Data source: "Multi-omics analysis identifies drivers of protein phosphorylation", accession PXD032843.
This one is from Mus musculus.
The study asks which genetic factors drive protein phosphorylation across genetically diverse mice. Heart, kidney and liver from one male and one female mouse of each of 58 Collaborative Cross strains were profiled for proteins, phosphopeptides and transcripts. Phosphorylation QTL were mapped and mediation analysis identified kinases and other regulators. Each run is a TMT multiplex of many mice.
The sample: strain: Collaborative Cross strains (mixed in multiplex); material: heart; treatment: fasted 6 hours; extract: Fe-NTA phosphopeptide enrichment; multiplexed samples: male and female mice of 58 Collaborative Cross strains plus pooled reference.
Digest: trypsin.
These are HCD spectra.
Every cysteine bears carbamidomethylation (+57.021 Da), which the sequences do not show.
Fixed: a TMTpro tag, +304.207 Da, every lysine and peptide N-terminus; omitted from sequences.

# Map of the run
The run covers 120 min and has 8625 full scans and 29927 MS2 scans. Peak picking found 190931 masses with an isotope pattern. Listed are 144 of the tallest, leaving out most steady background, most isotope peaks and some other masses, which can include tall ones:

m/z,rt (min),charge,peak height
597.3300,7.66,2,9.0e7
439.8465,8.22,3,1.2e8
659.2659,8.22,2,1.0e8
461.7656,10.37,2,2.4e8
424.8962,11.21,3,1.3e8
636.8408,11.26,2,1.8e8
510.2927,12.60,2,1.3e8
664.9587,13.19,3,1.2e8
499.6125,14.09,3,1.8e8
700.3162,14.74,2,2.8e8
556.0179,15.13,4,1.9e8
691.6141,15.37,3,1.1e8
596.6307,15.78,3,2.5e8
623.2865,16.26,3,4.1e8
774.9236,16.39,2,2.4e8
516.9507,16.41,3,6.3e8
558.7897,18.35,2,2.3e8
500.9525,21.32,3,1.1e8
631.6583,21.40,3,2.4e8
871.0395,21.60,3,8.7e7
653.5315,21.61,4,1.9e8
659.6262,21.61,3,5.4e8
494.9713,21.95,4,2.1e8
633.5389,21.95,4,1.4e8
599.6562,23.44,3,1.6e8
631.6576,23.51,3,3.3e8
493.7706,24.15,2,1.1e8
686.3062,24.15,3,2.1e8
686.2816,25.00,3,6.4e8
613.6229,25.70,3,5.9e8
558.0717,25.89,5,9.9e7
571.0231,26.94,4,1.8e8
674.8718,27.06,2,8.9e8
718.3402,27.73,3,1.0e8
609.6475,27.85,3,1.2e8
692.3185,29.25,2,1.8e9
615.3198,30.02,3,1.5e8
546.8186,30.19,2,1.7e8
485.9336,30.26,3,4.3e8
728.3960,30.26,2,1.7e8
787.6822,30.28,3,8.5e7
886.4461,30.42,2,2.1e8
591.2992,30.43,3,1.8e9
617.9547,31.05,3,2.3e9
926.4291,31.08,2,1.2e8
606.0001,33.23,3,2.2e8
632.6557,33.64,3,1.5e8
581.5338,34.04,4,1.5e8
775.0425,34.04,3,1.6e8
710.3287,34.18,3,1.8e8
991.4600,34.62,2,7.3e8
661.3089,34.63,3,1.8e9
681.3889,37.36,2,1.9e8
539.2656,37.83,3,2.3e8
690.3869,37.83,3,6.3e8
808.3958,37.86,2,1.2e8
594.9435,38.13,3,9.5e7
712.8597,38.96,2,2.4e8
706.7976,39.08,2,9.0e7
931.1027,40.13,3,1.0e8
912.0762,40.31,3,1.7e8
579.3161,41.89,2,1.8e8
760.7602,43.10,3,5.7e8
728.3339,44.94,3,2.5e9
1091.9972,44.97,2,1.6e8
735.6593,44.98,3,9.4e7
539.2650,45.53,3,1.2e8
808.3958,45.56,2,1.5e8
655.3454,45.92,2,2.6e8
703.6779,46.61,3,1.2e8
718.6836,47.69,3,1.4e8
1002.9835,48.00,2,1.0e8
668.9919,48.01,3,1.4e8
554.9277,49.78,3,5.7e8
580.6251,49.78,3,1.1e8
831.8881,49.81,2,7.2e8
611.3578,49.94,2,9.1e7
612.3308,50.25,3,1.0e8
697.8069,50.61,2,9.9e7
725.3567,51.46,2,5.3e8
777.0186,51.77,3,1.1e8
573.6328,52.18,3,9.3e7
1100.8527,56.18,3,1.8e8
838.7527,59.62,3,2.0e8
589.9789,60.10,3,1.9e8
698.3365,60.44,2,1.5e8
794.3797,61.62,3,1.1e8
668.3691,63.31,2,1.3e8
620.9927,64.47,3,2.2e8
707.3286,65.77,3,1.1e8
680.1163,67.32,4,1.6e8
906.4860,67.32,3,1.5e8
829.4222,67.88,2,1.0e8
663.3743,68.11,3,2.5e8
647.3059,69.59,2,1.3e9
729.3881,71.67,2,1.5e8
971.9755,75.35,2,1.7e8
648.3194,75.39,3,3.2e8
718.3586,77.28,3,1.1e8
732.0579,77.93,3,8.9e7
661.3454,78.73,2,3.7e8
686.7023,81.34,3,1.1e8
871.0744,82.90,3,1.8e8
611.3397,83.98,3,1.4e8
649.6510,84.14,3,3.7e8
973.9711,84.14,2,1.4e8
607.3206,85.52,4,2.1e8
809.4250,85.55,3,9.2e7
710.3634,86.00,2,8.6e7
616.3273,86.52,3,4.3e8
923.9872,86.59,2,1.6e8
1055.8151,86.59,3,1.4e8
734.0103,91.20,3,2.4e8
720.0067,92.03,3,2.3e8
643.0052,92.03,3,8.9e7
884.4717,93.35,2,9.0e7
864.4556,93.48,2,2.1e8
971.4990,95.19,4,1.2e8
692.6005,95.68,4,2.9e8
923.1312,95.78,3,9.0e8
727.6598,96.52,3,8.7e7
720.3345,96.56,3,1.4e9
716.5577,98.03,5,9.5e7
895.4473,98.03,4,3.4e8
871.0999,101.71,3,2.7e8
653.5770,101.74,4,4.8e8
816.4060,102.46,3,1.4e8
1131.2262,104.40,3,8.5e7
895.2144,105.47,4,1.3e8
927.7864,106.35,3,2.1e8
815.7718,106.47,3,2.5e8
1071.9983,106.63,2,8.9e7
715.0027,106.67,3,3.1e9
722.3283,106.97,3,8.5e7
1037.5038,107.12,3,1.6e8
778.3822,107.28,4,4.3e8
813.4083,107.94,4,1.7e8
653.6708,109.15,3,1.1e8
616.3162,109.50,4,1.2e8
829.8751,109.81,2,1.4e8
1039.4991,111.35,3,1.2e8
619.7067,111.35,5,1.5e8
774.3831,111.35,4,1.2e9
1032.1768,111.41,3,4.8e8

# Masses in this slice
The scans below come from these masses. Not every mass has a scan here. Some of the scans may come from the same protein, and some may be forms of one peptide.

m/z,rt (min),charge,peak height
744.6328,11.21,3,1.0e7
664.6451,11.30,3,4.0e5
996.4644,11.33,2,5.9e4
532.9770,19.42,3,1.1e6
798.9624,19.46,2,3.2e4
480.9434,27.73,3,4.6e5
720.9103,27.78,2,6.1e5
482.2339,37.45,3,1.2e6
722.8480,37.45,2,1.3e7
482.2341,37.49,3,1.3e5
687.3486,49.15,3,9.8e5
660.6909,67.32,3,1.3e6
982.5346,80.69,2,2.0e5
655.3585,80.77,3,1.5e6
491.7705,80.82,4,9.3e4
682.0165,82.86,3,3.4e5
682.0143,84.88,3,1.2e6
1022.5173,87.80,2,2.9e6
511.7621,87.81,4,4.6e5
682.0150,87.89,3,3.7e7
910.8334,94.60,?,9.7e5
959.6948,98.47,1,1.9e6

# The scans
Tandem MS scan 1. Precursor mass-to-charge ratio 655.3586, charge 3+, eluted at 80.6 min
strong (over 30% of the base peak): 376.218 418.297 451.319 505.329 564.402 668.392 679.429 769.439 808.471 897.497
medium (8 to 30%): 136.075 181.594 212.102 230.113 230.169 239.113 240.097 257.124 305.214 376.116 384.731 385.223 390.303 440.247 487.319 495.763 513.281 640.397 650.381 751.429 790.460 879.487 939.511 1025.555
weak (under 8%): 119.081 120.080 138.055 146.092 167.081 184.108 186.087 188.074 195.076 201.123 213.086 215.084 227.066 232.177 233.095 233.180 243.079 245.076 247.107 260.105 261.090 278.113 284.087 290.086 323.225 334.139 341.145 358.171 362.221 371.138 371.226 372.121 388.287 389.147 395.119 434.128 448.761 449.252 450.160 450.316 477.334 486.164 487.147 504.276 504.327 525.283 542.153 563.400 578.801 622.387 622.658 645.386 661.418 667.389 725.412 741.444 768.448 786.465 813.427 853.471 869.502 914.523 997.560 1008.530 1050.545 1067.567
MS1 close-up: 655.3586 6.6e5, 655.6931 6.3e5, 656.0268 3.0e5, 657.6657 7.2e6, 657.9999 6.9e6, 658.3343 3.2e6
Candidate: LSYTQQMEDLK
P(correct): 0.99
Ions assigned: 451.319 is y1 | 668.392 is b3 | 505.329 is b2 | 769.439 is b4 | 564.402 is y2 | 679.429 is y3 | 808.471 is y4 | 418.297 is b1 | 897.497 is b5 | 751.429 is b4-H2O | 1025.555 is b6 | 939.511 is y5 | 136.075 is imm. Y | 650.381 is b3-H2O | 640.397 is a3 | 230.113 is TQ internal | 305.214 is tag ion | 487.319 is b2-H2O | 790.460 is y4-H2O | 879.487 is b5-H2O | 376.116 is MED internal | 390.303 is a1 | 212.102 is TQ-H2O internal | 257.124 is QQ internal | 741.444 is a4 | 261.090 is ME internal | 869.502 is a5 | 227.066 is ED-H2O internal | 243.079 is ME-H2O internal | 245.076 is ED internal | 997.560 is a6 | 1008.530 is b6-NH3 | 233.095 is ME-CO internal | 525.283 is y6-H2O++ | 358.171 is TQQ internal | 371.138 is QME-H2O internal | 477.334 is a2 | 1050.545 is y6-NH3 | 260.105 is QM internal | 661.418 is y3-H2O | 1067.567 is y6 | 389.147 is QME internal

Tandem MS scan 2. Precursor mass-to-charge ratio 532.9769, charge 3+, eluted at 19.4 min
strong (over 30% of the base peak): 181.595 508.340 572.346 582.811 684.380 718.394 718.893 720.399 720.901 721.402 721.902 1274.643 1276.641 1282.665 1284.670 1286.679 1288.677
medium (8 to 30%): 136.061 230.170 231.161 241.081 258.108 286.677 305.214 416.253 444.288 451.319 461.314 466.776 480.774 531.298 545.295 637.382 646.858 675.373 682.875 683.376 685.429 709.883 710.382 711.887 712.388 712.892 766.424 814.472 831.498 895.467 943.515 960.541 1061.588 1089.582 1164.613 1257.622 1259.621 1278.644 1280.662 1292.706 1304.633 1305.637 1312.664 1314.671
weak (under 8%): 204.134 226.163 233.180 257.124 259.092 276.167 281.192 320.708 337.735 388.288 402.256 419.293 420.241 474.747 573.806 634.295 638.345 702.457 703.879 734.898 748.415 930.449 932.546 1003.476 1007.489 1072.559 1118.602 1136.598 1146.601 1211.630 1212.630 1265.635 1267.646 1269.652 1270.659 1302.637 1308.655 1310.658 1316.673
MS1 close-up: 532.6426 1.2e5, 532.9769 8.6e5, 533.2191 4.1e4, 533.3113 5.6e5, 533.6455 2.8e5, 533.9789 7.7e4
Candidate: RQLEEEGK
P(correct): 0.99
Ions assigned: 508.340 is y2 | 572.346 is b2-NH3 | 637.382 is y3 | 545.295 is b6++ | 766.424 is y4 | 480.774 is b5++ | 451.319 is y1 | 305.214 is tag ion | 685.429 is b3-NH3 | 1089.582 is b6 | 416.253 is b4++ | 814.472 is b4-NH3 | 461.314 is b1 | 960.541 is b5 | 831.498 is b4 | 1061.588 is a6 | 286.677 is b2-NH3++ | 231.161 is b1++ | 943.515 is b5-NH3 | 895.467 is y5 | 932.546 is a5 | 1146.601 is b7 | 748.415 is y4-H2O | 573.806 is b7++ | 1118.602 is y7-H2O | 226.163 is y1++ | 1136.598 is y7 | 702.457 is b3 | 1072.559 is b6-NH3

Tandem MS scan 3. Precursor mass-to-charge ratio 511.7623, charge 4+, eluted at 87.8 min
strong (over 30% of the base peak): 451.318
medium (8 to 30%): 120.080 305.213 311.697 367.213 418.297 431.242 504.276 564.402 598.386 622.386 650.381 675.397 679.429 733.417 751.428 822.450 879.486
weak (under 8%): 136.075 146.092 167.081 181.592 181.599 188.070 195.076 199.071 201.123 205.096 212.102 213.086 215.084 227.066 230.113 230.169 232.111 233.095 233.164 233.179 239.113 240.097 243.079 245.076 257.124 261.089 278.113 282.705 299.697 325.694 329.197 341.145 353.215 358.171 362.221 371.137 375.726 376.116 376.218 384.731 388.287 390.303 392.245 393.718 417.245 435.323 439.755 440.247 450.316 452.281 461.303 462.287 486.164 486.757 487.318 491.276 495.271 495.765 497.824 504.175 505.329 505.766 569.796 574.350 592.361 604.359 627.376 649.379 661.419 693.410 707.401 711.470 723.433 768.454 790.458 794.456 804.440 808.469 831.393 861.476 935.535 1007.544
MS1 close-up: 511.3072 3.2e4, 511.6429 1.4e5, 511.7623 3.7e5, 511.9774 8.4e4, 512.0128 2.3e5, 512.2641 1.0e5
Relative to scan 1, this peptide measures about 79.97 Da heavier. The peaks in common include that scan's b1, y1, y2, y3 and y4.
Candidate: LS[Phospho]YTQQMEDLK
P(correct): 0.90
Also possible: LSYT[Phospho]QQMEDLK [0.10]
Ions assigned, taking the likeliest candidate: 451.318 is y1 | 650.381 is b3-H3PO4 | 751.428 is b4-H3PO4 | 879.486 is b5-H3PO4 | 305.213 is tag ion | 679.429 is y3 | 418.297 is b1 | 564.402 is y2 | 487.318 is b2-H3PO4 | 1007.544 is b6-H3PO4 | 376.116 is MED internal | 831.393 is b4-H2O | 136.075 is imm. Y | 390.303 is a1 | 808.469 is y4 | 282.705 is y2++ | 661.419 is y3-H2O | 790.458 is y4-H2O | 358.171 is TQQ internal | 504.175 is QMED internal

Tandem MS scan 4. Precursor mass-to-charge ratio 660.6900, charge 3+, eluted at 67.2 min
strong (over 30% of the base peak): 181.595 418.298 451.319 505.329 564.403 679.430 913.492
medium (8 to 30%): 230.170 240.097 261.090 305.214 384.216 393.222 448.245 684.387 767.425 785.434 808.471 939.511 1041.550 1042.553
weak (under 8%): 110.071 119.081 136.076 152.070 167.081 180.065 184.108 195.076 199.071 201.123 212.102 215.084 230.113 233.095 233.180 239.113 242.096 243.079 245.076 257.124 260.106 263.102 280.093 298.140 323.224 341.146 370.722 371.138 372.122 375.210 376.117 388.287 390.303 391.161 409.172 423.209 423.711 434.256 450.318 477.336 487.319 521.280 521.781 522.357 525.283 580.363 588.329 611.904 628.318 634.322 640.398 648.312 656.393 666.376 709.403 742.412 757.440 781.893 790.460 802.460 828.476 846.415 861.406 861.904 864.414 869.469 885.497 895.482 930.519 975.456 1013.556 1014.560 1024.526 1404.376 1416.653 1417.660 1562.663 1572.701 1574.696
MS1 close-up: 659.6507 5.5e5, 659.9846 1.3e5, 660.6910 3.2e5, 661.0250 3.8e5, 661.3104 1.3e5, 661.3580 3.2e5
Compared with scan 1, this peptide measures about 15.99 Da heavier. The peaks in common include that scan's b1, b2, y1, y2, y3 and y4.
Candidate: LSYTQQM[Oxidation]EDLK
P(correct): 0.99
Ions assigned: 451.319 is y1 | 505.329 is b2 | 418.298 is b1 | 564.403 is y2 | 679.430 is y3 | 808.471 is y4 | 305.214 is tag ion | 257.124 is QQ internal | 390.303 is a1 | 781.893 is y10++ | 790.460 is y4-H2O | 487.319 is b2-H2O | 230.113 is TQ internal | 245.076 is ED internal | 212.102 is TQ-H2O internal | 136.076 is imm. Y | 477.336 is a2 | 1417.660 is b9 isotope | 640.398 is a3 | 1416.653 is b9

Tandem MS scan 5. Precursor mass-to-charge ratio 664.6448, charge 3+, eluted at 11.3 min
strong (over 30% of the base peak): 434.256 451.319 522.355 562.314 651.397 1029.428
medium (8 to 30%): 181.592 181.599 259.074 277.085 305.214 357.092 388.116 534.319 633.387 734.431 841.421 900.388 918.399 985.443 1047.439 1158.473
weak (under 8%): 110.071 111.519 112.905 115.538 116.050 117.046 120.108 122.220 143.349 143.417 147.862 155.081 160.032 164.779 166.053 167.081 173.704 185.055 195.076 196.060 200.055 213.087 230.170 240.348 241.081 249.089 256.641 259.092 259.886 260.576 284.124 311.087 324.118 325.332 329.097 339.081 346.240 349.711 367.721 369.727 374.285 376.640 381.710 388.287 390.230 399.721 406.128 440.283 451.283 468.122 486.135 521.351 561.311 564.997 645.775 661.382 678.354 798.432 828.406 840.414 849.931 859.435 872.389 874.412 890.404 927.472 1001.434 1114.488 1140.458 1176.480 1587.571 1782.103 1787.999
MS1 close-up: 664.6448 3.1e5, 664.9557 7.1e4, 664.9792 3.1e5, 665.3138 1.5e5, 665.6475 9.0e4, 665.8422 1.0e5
Candidate: EQY[Phospho]EEEM[Oxidation]EAK with an M+2 precursor
P(correct): 0.90
Ions assigned: 562.314 is b2 | 451.319 is y1 | 522.355 is y2 | 434.256 is b1 | 651.397 is y3 | 277.085 is EM[Oxidation] internal | 388.116 is EEM[Oxidation]-H2O internal | 633.387 is y3-H2O | 259.074 is EM[Oxidation]-H2O internal | 534.319 is a2 | 305.214 is tag ion | 734.431 is y4-CH4SO | 259.092 is EE internal | 367.721 is y4-CH4SO++ | 798.432 is y4 | 241.081 is EE-H2O internal | 406.128 is EEM[Oxidation] internal | 249.089 is EM[Oxidation]-CO internal | 927.472 is y5 | 399.721 is y4++

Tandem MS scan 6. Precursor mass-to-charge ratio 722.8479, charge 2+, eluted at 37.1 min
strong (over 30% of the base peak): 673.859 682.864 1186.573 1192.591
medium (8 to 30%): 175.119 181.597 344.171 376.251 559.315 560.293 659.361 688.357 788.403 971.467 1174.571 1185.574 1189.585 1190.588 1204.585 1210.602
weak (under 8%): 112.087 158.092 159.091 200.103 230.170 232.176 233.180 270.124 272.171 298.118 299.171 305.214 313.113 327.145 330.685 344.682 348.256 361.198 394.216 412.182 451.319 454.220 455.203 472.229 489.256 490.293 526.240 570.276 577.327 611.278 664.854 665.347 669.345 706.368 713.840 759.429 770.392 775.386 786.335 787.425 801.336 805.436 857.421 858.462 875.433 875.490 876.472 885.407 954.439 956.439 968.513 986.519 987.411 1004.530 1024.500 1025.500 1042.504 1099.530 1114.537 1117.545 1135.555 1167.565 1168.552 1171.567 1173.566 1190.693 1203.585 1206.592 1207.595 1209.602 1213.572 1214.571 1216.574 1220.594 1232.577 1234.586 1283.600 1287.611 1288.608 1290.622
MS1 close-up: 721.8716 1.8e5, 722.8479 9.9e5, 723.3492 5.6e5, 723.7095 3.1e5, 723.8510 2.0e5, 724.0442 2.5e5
Candidate: ANS[Phospho]EVAQWR
P(correct): 0.99
Ions assigned: 673.859 is precursor-H3PO4++ | 175.119 is y1 | 659.361 is y5 | 688.357 is b4-H3PO4 | 788.403 is y6 | 376.251 is b1 | 560.293 is y4 | 344.171 is y2-NH3 | 971.467 is y8-H3PO4 | 559.315 is b3-H3PO4 | 159.091 is imm. W | 858.462 is b6-H3PO4 | 787.425 is b5-H3PO4 | 986.519 is b7-H3PO4 | 489.256 is y3 | 361.198 is y2 | 305.214 is tag ion | 158.092 is y1-NH3 | 490.293 is b2 | 857.421 is y7-H3PO4 | 348.256 is a1 | 472.229 is y3-NH3 | 770.392 is y6-H2O | 956.439 is b6 | 786.335 is b4 | 112.087 is imm. R-NH3 | 713.840 is precursor-H2O++ | 299.171 is VAQ internal | 885.407 is b5

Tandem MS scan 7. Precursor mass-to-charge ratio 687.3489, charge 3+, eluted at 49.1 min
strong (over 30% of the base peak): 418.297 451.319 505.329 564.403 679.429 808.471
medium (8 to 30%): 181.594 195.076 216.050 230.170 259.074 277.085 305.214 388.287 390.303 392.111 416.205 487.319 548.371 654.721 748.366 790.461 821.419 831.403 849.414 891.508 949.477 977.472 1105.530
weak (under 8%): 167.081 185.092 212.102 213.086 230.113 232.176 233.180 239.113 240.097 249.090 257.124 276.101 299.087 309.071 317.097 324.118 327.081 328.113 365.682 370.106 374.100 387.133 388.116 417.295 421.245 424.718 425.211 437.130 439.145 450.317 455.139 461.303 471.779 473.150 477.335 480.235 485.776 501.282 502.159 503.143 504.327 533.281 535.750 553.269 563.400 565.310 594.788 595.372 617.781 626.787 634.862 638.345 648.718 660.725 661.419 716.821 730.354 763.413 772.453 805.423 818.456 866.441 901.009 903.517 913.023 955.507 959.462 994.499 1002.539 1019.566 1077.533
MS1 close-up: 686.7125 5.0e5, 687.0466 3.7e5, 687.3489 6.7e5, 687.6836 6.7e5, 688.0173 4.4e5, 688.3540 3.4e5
Compared with scan 3, the neutral mass is about 16.00 Da heavier. Shared peaks include scan 3's b1, y1, y2, y3 and y4.
Candidate: LSY[Phospho]TQQM[Oxidation]EDLK
P(correct): 0.99
Ions assigned: 451.319 is y1 | 505.329 is b2 | 418.297 is b1 | 564.403 is y2 | 679.429 is y3 | 808.471 is y4 | 977.472 is b5 | 849.414 is b4 | 487.319 is b2-H2O | 305.214 is tag ion | 259.074 is M[Oxidation]E-H2O internal | 390.303 is a1 | 790.461 is y4-H2O | 1105.530 is b6 | 891.508 is y5-CH4SO | 831.403 is b4-H2O | 392.111 is M[Oxidation]ED internal | 277.085 is M[Oxidation]E internal | 533.281 is y6-H2O++ | 257.124 is QQ internal | 955.507 is y5 | 959.462 is b5-H2O | 276.101 is QM[Oxidation] internal | 477.335 is a2 | 661.419 is y3-H2O | 1077.533 is a6 | 730.354 is b3-H2O | 1019.566 is y6-CH4SO | 212.102 is TQ-H2O internal | 230.113 is TQ internal | 374.100 is M[Oxidation]ED-H2O internal | 249.090 is M[Oxidation]E-CO internal

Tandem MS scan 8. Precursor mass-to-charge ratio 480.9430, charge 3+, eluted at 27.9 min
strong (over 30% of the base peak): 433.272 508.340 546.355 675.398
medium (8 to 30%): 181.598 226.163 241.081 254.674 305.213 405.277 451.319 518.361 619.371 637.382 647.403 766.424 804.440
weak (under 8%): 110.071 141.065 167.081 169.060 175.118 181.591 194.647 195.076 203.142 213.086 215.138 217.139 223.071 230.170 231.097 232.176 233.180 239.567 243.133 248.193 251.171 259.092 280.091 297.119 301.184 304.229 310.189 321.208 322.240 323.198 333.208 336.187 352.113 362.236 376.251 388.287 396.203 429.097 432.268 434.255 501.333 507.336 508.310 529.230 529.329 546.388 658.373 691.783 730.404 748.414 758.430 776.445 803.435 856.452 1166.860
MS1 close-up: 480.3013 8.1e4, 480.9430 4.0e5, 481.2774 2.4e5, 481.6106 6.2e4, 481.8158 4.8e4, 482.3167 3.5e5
Against scan 2, the neutral mass is about 156.10 Da lighter. Recurring here: scan 2's y1, y1++, y2, y3 and y4. Moved by the same mass: that scan's b3 to 546.355 (b2 here), b4 to 675.398 (b3 here), b5 to 804.440 (b4 here).
Candidate: QLEEEGK
P(correct): 0.99
Ions assigned: 433.272 is b1 | 508.340 is y2 | 546.355 is b2 | 675.398 is b3 | 451.319 is y1 | 305.213 is tag ion | 241.081 is EE-H2O internal | 637.382 is y3 | 804.440 is b4 | 405.277 is a1 | 226.163 is y1++ | 254.674 is y2++ | 766.424 is y4 | 619.371 is y3-H2O | 518.361 is a2 | 647.403 is a3 | 259.092 is EE internal | 529.329 is b2-NH3 | 231.097 is EE-CO internal | 243.133 is LE internal | 748.414 is y4-H2O | 776.445 is a4 | 215.138 is LE-CO internal | 310.189 is y3-H2O++ | 658.373 is b3-NH3

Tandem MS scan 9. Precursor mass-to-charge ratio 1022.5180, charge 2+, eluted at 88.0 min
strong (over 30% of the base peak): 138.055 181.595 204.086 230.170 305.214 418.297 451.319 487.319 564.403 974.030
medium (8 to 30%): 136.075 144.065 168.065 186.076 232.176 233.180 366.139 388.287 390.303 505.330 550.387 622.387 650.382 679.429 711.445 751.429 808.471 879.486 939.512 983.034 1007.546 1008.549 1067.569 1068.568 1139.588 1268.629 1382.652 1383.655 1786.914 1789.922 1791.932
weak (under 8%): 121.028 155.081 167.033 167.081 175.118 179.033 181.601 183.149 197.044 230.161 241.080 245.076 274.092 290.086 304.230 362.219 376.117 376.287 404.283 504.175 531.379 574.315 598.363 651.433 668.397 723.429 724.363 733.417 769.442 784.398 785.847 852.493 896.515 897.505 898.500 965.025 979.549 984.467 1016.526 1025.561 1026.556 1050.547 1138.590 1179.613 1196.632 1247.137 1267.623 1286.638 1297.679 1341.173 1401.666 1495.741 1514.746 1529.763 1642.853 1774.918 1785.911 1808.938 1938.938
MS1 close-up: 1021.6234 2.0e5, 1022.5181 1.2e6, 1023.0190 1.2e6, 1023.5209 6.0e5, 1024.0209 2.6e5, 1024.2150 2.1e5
Same neutral mass as scan 3, at another charge and at about the same time. A modification may sit on another residue here, which would move the fragments between the two sites. The peaks in common include that scan's b1, y1, y2, y3 and y4.
Candidate: LSYT[Phospho]QQMEDLK
P(correct): 0.95
Ions assigned: 451.319 is y1 | 564.403 is y2 | 305.214 is tag ion | 418.297 is b1 | 487.319 is b2-H2O | 390.303 is a1 | 679.429 is y3 | 650.382 is b3-H2O | 939.512 is y5 | 1382.652 is b9-H3PO4 | 1007.546 is b6-H3PO4 | 751.429 is b4-H3PO4 | 505.330 is b2 | 808.471 is y4 | 1068.568 is y6 isotope | 136.075 is imm. Y | 879.486 is b5-H3PO4 | 1067.569 is y6 | 1495.741 is b10-H3PO4 | 504.175 is QMED internal | 1050.547 is y6-NH3 | 1138.590 is b7-H3PO4 | 376.117 is MED internal | 1267.623 is b8-H3PO4 | 668.397 is b3

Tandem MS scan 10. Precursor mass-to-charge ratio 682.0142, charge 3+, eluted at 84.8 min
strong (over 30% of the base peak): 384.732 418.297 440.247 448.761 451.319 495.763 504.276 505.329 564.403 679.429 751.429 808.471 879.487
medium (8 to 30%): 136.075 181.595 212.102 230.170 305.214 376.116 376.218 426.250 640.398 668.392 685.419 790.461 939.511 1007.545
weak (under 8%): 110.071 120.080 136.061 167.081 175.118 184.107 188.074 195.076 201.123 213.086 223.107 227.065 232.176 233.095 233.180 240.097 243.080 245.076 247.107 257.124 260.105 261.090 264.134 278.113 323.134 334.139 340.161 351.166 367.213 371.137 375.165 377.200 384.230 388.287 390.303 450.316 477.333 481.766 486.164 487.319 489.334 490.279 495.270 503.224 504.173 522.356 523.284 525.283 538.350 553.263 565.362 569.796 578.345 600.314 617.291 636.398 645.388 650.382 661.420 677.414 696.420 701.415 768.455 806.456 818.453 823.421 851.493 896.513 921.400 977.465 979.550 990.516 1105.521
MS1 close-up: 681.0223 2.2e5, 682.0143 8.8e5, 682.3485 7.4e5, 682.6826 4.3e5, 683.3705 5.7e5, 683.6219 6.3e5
The same neutral mass as scan 3, in a different charge state, but 3 min earlier. A modification may sit on another residue here, which would move the fragments between the two sites. Recurring here: scan 3's b1, y1, y2, y3 and y4.
Candidate: LSYT[Phospho]QQMEDLK
P(correct): 0.99
Ions assigned: 451.319 is y1 | 564.403 is y2 | 505.329 is b2 | 679.429 is y3 | 879.487 is b5-H3PO4 | 418.297 is b1 | 808.471 is y4 | 751.429 is b4-H3PO4 | 668.392 is b3 | 939.511 is y5 | 136.075 is imm. Y | 305.214 is tag ion | 1007.545 is b6-H3PO4 | 640.398 is a3 | 790.461 is y4-H2O | 376.116 is MED internal | 650.382 is b3-H2O | 390.303 is a1 | 261.090 is ME internal | 487.319 is b2-H2O | 525.283 is y6-H2O++ | 245.076 is ED internal | 257.124 is QQ internal | 227.065 is ED-H2O internal | 661.420 is y3-H2O | 977.465 is b5 | 1105.521 is b6 | 233.095 is ME-CO internal | 504.173 is QMED internal | 477.333 is a2 | 243.080 is ME-H2O internal | 260.105 is QM internal

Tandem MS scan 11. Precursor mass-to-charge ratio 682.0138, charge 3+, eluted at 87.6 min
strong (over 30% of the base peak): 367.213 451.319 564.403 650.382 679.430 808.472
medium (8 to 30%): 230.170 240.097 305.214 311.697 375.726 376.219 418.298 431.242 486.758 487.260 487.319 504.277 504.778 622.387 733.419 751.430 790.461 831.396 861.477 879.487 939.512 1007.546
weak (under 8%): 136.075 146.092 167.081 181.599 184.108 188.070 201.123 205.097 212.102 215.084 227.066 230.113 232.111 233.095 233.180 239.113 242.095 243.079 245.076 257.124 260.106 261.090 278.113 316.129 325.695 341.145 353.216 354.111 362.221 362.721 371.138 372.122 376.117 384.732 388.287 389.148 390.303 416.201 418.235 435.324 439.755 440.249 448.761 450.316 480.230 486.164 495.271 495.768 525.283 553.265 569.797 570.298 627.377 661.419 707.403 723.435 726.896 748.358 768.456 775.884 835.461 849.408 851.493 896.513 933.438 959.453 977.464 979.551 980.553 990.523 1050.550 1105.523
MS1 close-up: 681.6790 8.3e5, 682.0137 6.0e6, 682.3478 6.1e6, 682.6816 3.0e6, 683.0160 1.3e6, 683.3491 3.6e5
Same neutral mass as scan 3, in a different charge state and at about the same time. Recurring here: that scan's b1, y1, y2, y3 and y4.
Candidate: LS[Phospho]YTQQMEDLK
P(correct): 0.99
Ions assigned: 451.319 is y1 | 650.382 is b3-H3PO4 | 564.403 is y2 | 679.430 is y3 | 808.472 is y4 | 751.430 is b4-H3PO4 | 418.298 is b1 | 879.487 is b5-H3PO4 | 487.319 is b2-H3PO4 | 831.396 is b4-H2O | 305.214 is tag ion | 939.512 is y5 | 1007.546 is b6-H3PO4 | 790.461 is y4-H2O | 376.117 is MED internal | 230.113 is TQ internal | 257.124 is QQ internal | 261.090 is ME internal | 390.303 is a1 | 245.076 is ED internal | 959.453 is b5-H2O | 977.464 is b5 | 371.138 is QME-H2O internal | 212.102 is TQ-H2O internal | 233.095 is ME-CO internal | 243.079 is ME-H2O internal | 525.283 is y6-H2O++ | 136.075 is imm. Y | 849.408 is b4 | 1105.523 is b6 | 232.111 is QM-CO internal | 1050.550 is y6-NH3 | 227.066 is ED-H2O internal | 661.419 is y3-H2O | 260.106 is QM internal | 748.358 is b3 | 389.148 is QME internal

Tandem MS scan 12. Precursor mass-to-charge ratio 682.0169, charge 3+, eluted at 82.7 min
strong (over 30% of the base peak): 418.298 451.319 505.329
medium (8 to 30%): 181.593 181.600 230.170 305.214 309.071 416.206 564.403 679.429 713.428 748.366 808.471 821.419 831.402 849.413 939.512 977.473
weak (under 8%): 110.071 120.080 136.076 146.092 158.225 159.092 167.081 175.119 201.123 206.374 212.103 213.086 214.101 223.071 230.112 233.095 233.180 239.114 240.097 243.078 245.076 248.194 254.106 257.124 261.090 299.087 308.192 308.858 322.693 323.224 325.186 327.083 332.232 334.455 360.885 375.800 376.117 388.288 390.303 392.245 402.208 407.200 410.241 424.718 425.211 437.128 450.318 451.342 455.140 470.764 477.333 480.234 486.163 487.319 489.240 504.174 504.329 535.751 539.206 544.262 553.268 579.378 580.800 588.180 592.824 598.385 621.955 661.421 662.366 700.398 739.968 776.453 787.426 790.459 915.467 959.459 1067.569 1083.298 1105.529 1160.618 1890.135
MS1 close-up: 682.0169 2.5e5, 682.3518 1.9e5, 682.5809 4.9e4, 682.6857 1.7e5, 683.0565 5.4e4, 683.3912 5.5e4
The same neutral mass as scan 9, at another charge, but 5 min earlier. A modification may sit on another residue here, which would move the fragments between the two sites. Recurring here: that scan's b1, b2, y1, y2, y3, y4, y5 and y6.
Candidate: LSY[Phospho]TQQMEDLK
P(correct): 0.99
Ions assigned: 505.329 is b2 | 451.319 is y1 | 418.298 is b1 | 679.429 is y3 | 564.403 is y2 | 808.471 is y4 | 939.512 is y5 | 977.473 is b5 | 849.413 is b4 | 305.214 is tag ion | 831.402 is b4-H2O | 1105.529 is b6 | 487.319 is b2-H2O | 477.333 is a2 | 245.076 is ED internal | 257.124 is QQ internal | 390.303 is a1 | 136.076 is imm. Y | 376.117 is MED internal | 959.459 is b5-H2O | 790.459 is y4-H2O | 661.421 is y3-H2O | 233.095 is ME-CO internal | 230.112 is TQ internal | 261.090 is ME internal | 504.174 is QMED internal | 1067.569 is y6 | 243.078 is ME-H2O internal | 212.103 is TQ-H2O internal

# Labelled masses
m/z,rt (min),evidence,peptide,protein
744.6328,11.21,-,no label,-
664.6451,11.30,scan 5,EQY[Phospho]EEEM[Oxidation]EAK with an M+2 precursor,Myh6
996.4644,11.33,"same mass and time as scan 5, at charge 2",EQY[Phospho]EEEM[Oxidation]EAK with an M+2 precursor,Myh6
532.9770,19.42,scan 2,RQLEEEGK,Myh6
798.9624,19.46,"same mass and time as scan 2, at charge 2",RQLEEEGK,Myh6
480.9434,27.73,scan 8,QLEEEGK,Myh6
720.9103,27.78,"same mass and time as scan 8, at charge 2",QLEEEGK,Myh6
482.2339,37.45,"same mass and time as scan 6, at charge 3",ANS[Phospho]EVAQWR,Myh6 (or a close relative)
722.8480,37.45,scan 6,ANS[Phospho]EVAQWR,Myh6 (or a close relative)
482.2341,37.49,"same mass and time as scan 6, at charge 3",ANS[Phospho]EVAQWR,Myh6 (or a close relative)
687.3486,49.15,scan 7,LSY[Phospho]TQQM[Oxidation]EDLK,Myh6
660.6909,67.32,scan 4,LSYTQQM[Oxidation]EDLK,Myh6
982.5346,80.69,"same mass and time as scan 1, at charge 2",LSYTQQMEDLK,Myh6
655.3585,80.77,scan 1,LSYTQQMEDLK,Myh6
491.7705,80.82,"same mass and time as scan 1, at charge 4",LSYTQQMEDLK,Myh6
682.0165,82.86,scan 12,LSY[Phospho]TQQMEDLK,Myh6
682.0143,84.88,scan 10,LSYT[Phospho]QQMEDLK,Myh6
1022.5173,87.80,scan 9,LSYT[Phospho]QQMEDLK,Myh6
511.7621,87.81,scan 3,LS[Phospho]YTQQMEDLK (site uncertain),Myh6
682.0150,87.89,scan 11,LS[Phospho]YTQQMEDLK,Myh6
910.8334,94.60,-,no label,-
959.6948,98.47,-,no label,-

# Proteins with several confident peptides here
- Scans 1, 2, 3, 4, 5, 6, 7, 8, 9, 10, 11 and 12: 5 peptides of Myosin-6 (Myh6, Q02566). These scans cover residues 1308-1326, 1347-1356 and 1366-1374 of its 1938 residues. 1 of the peptides could also come from a close relative.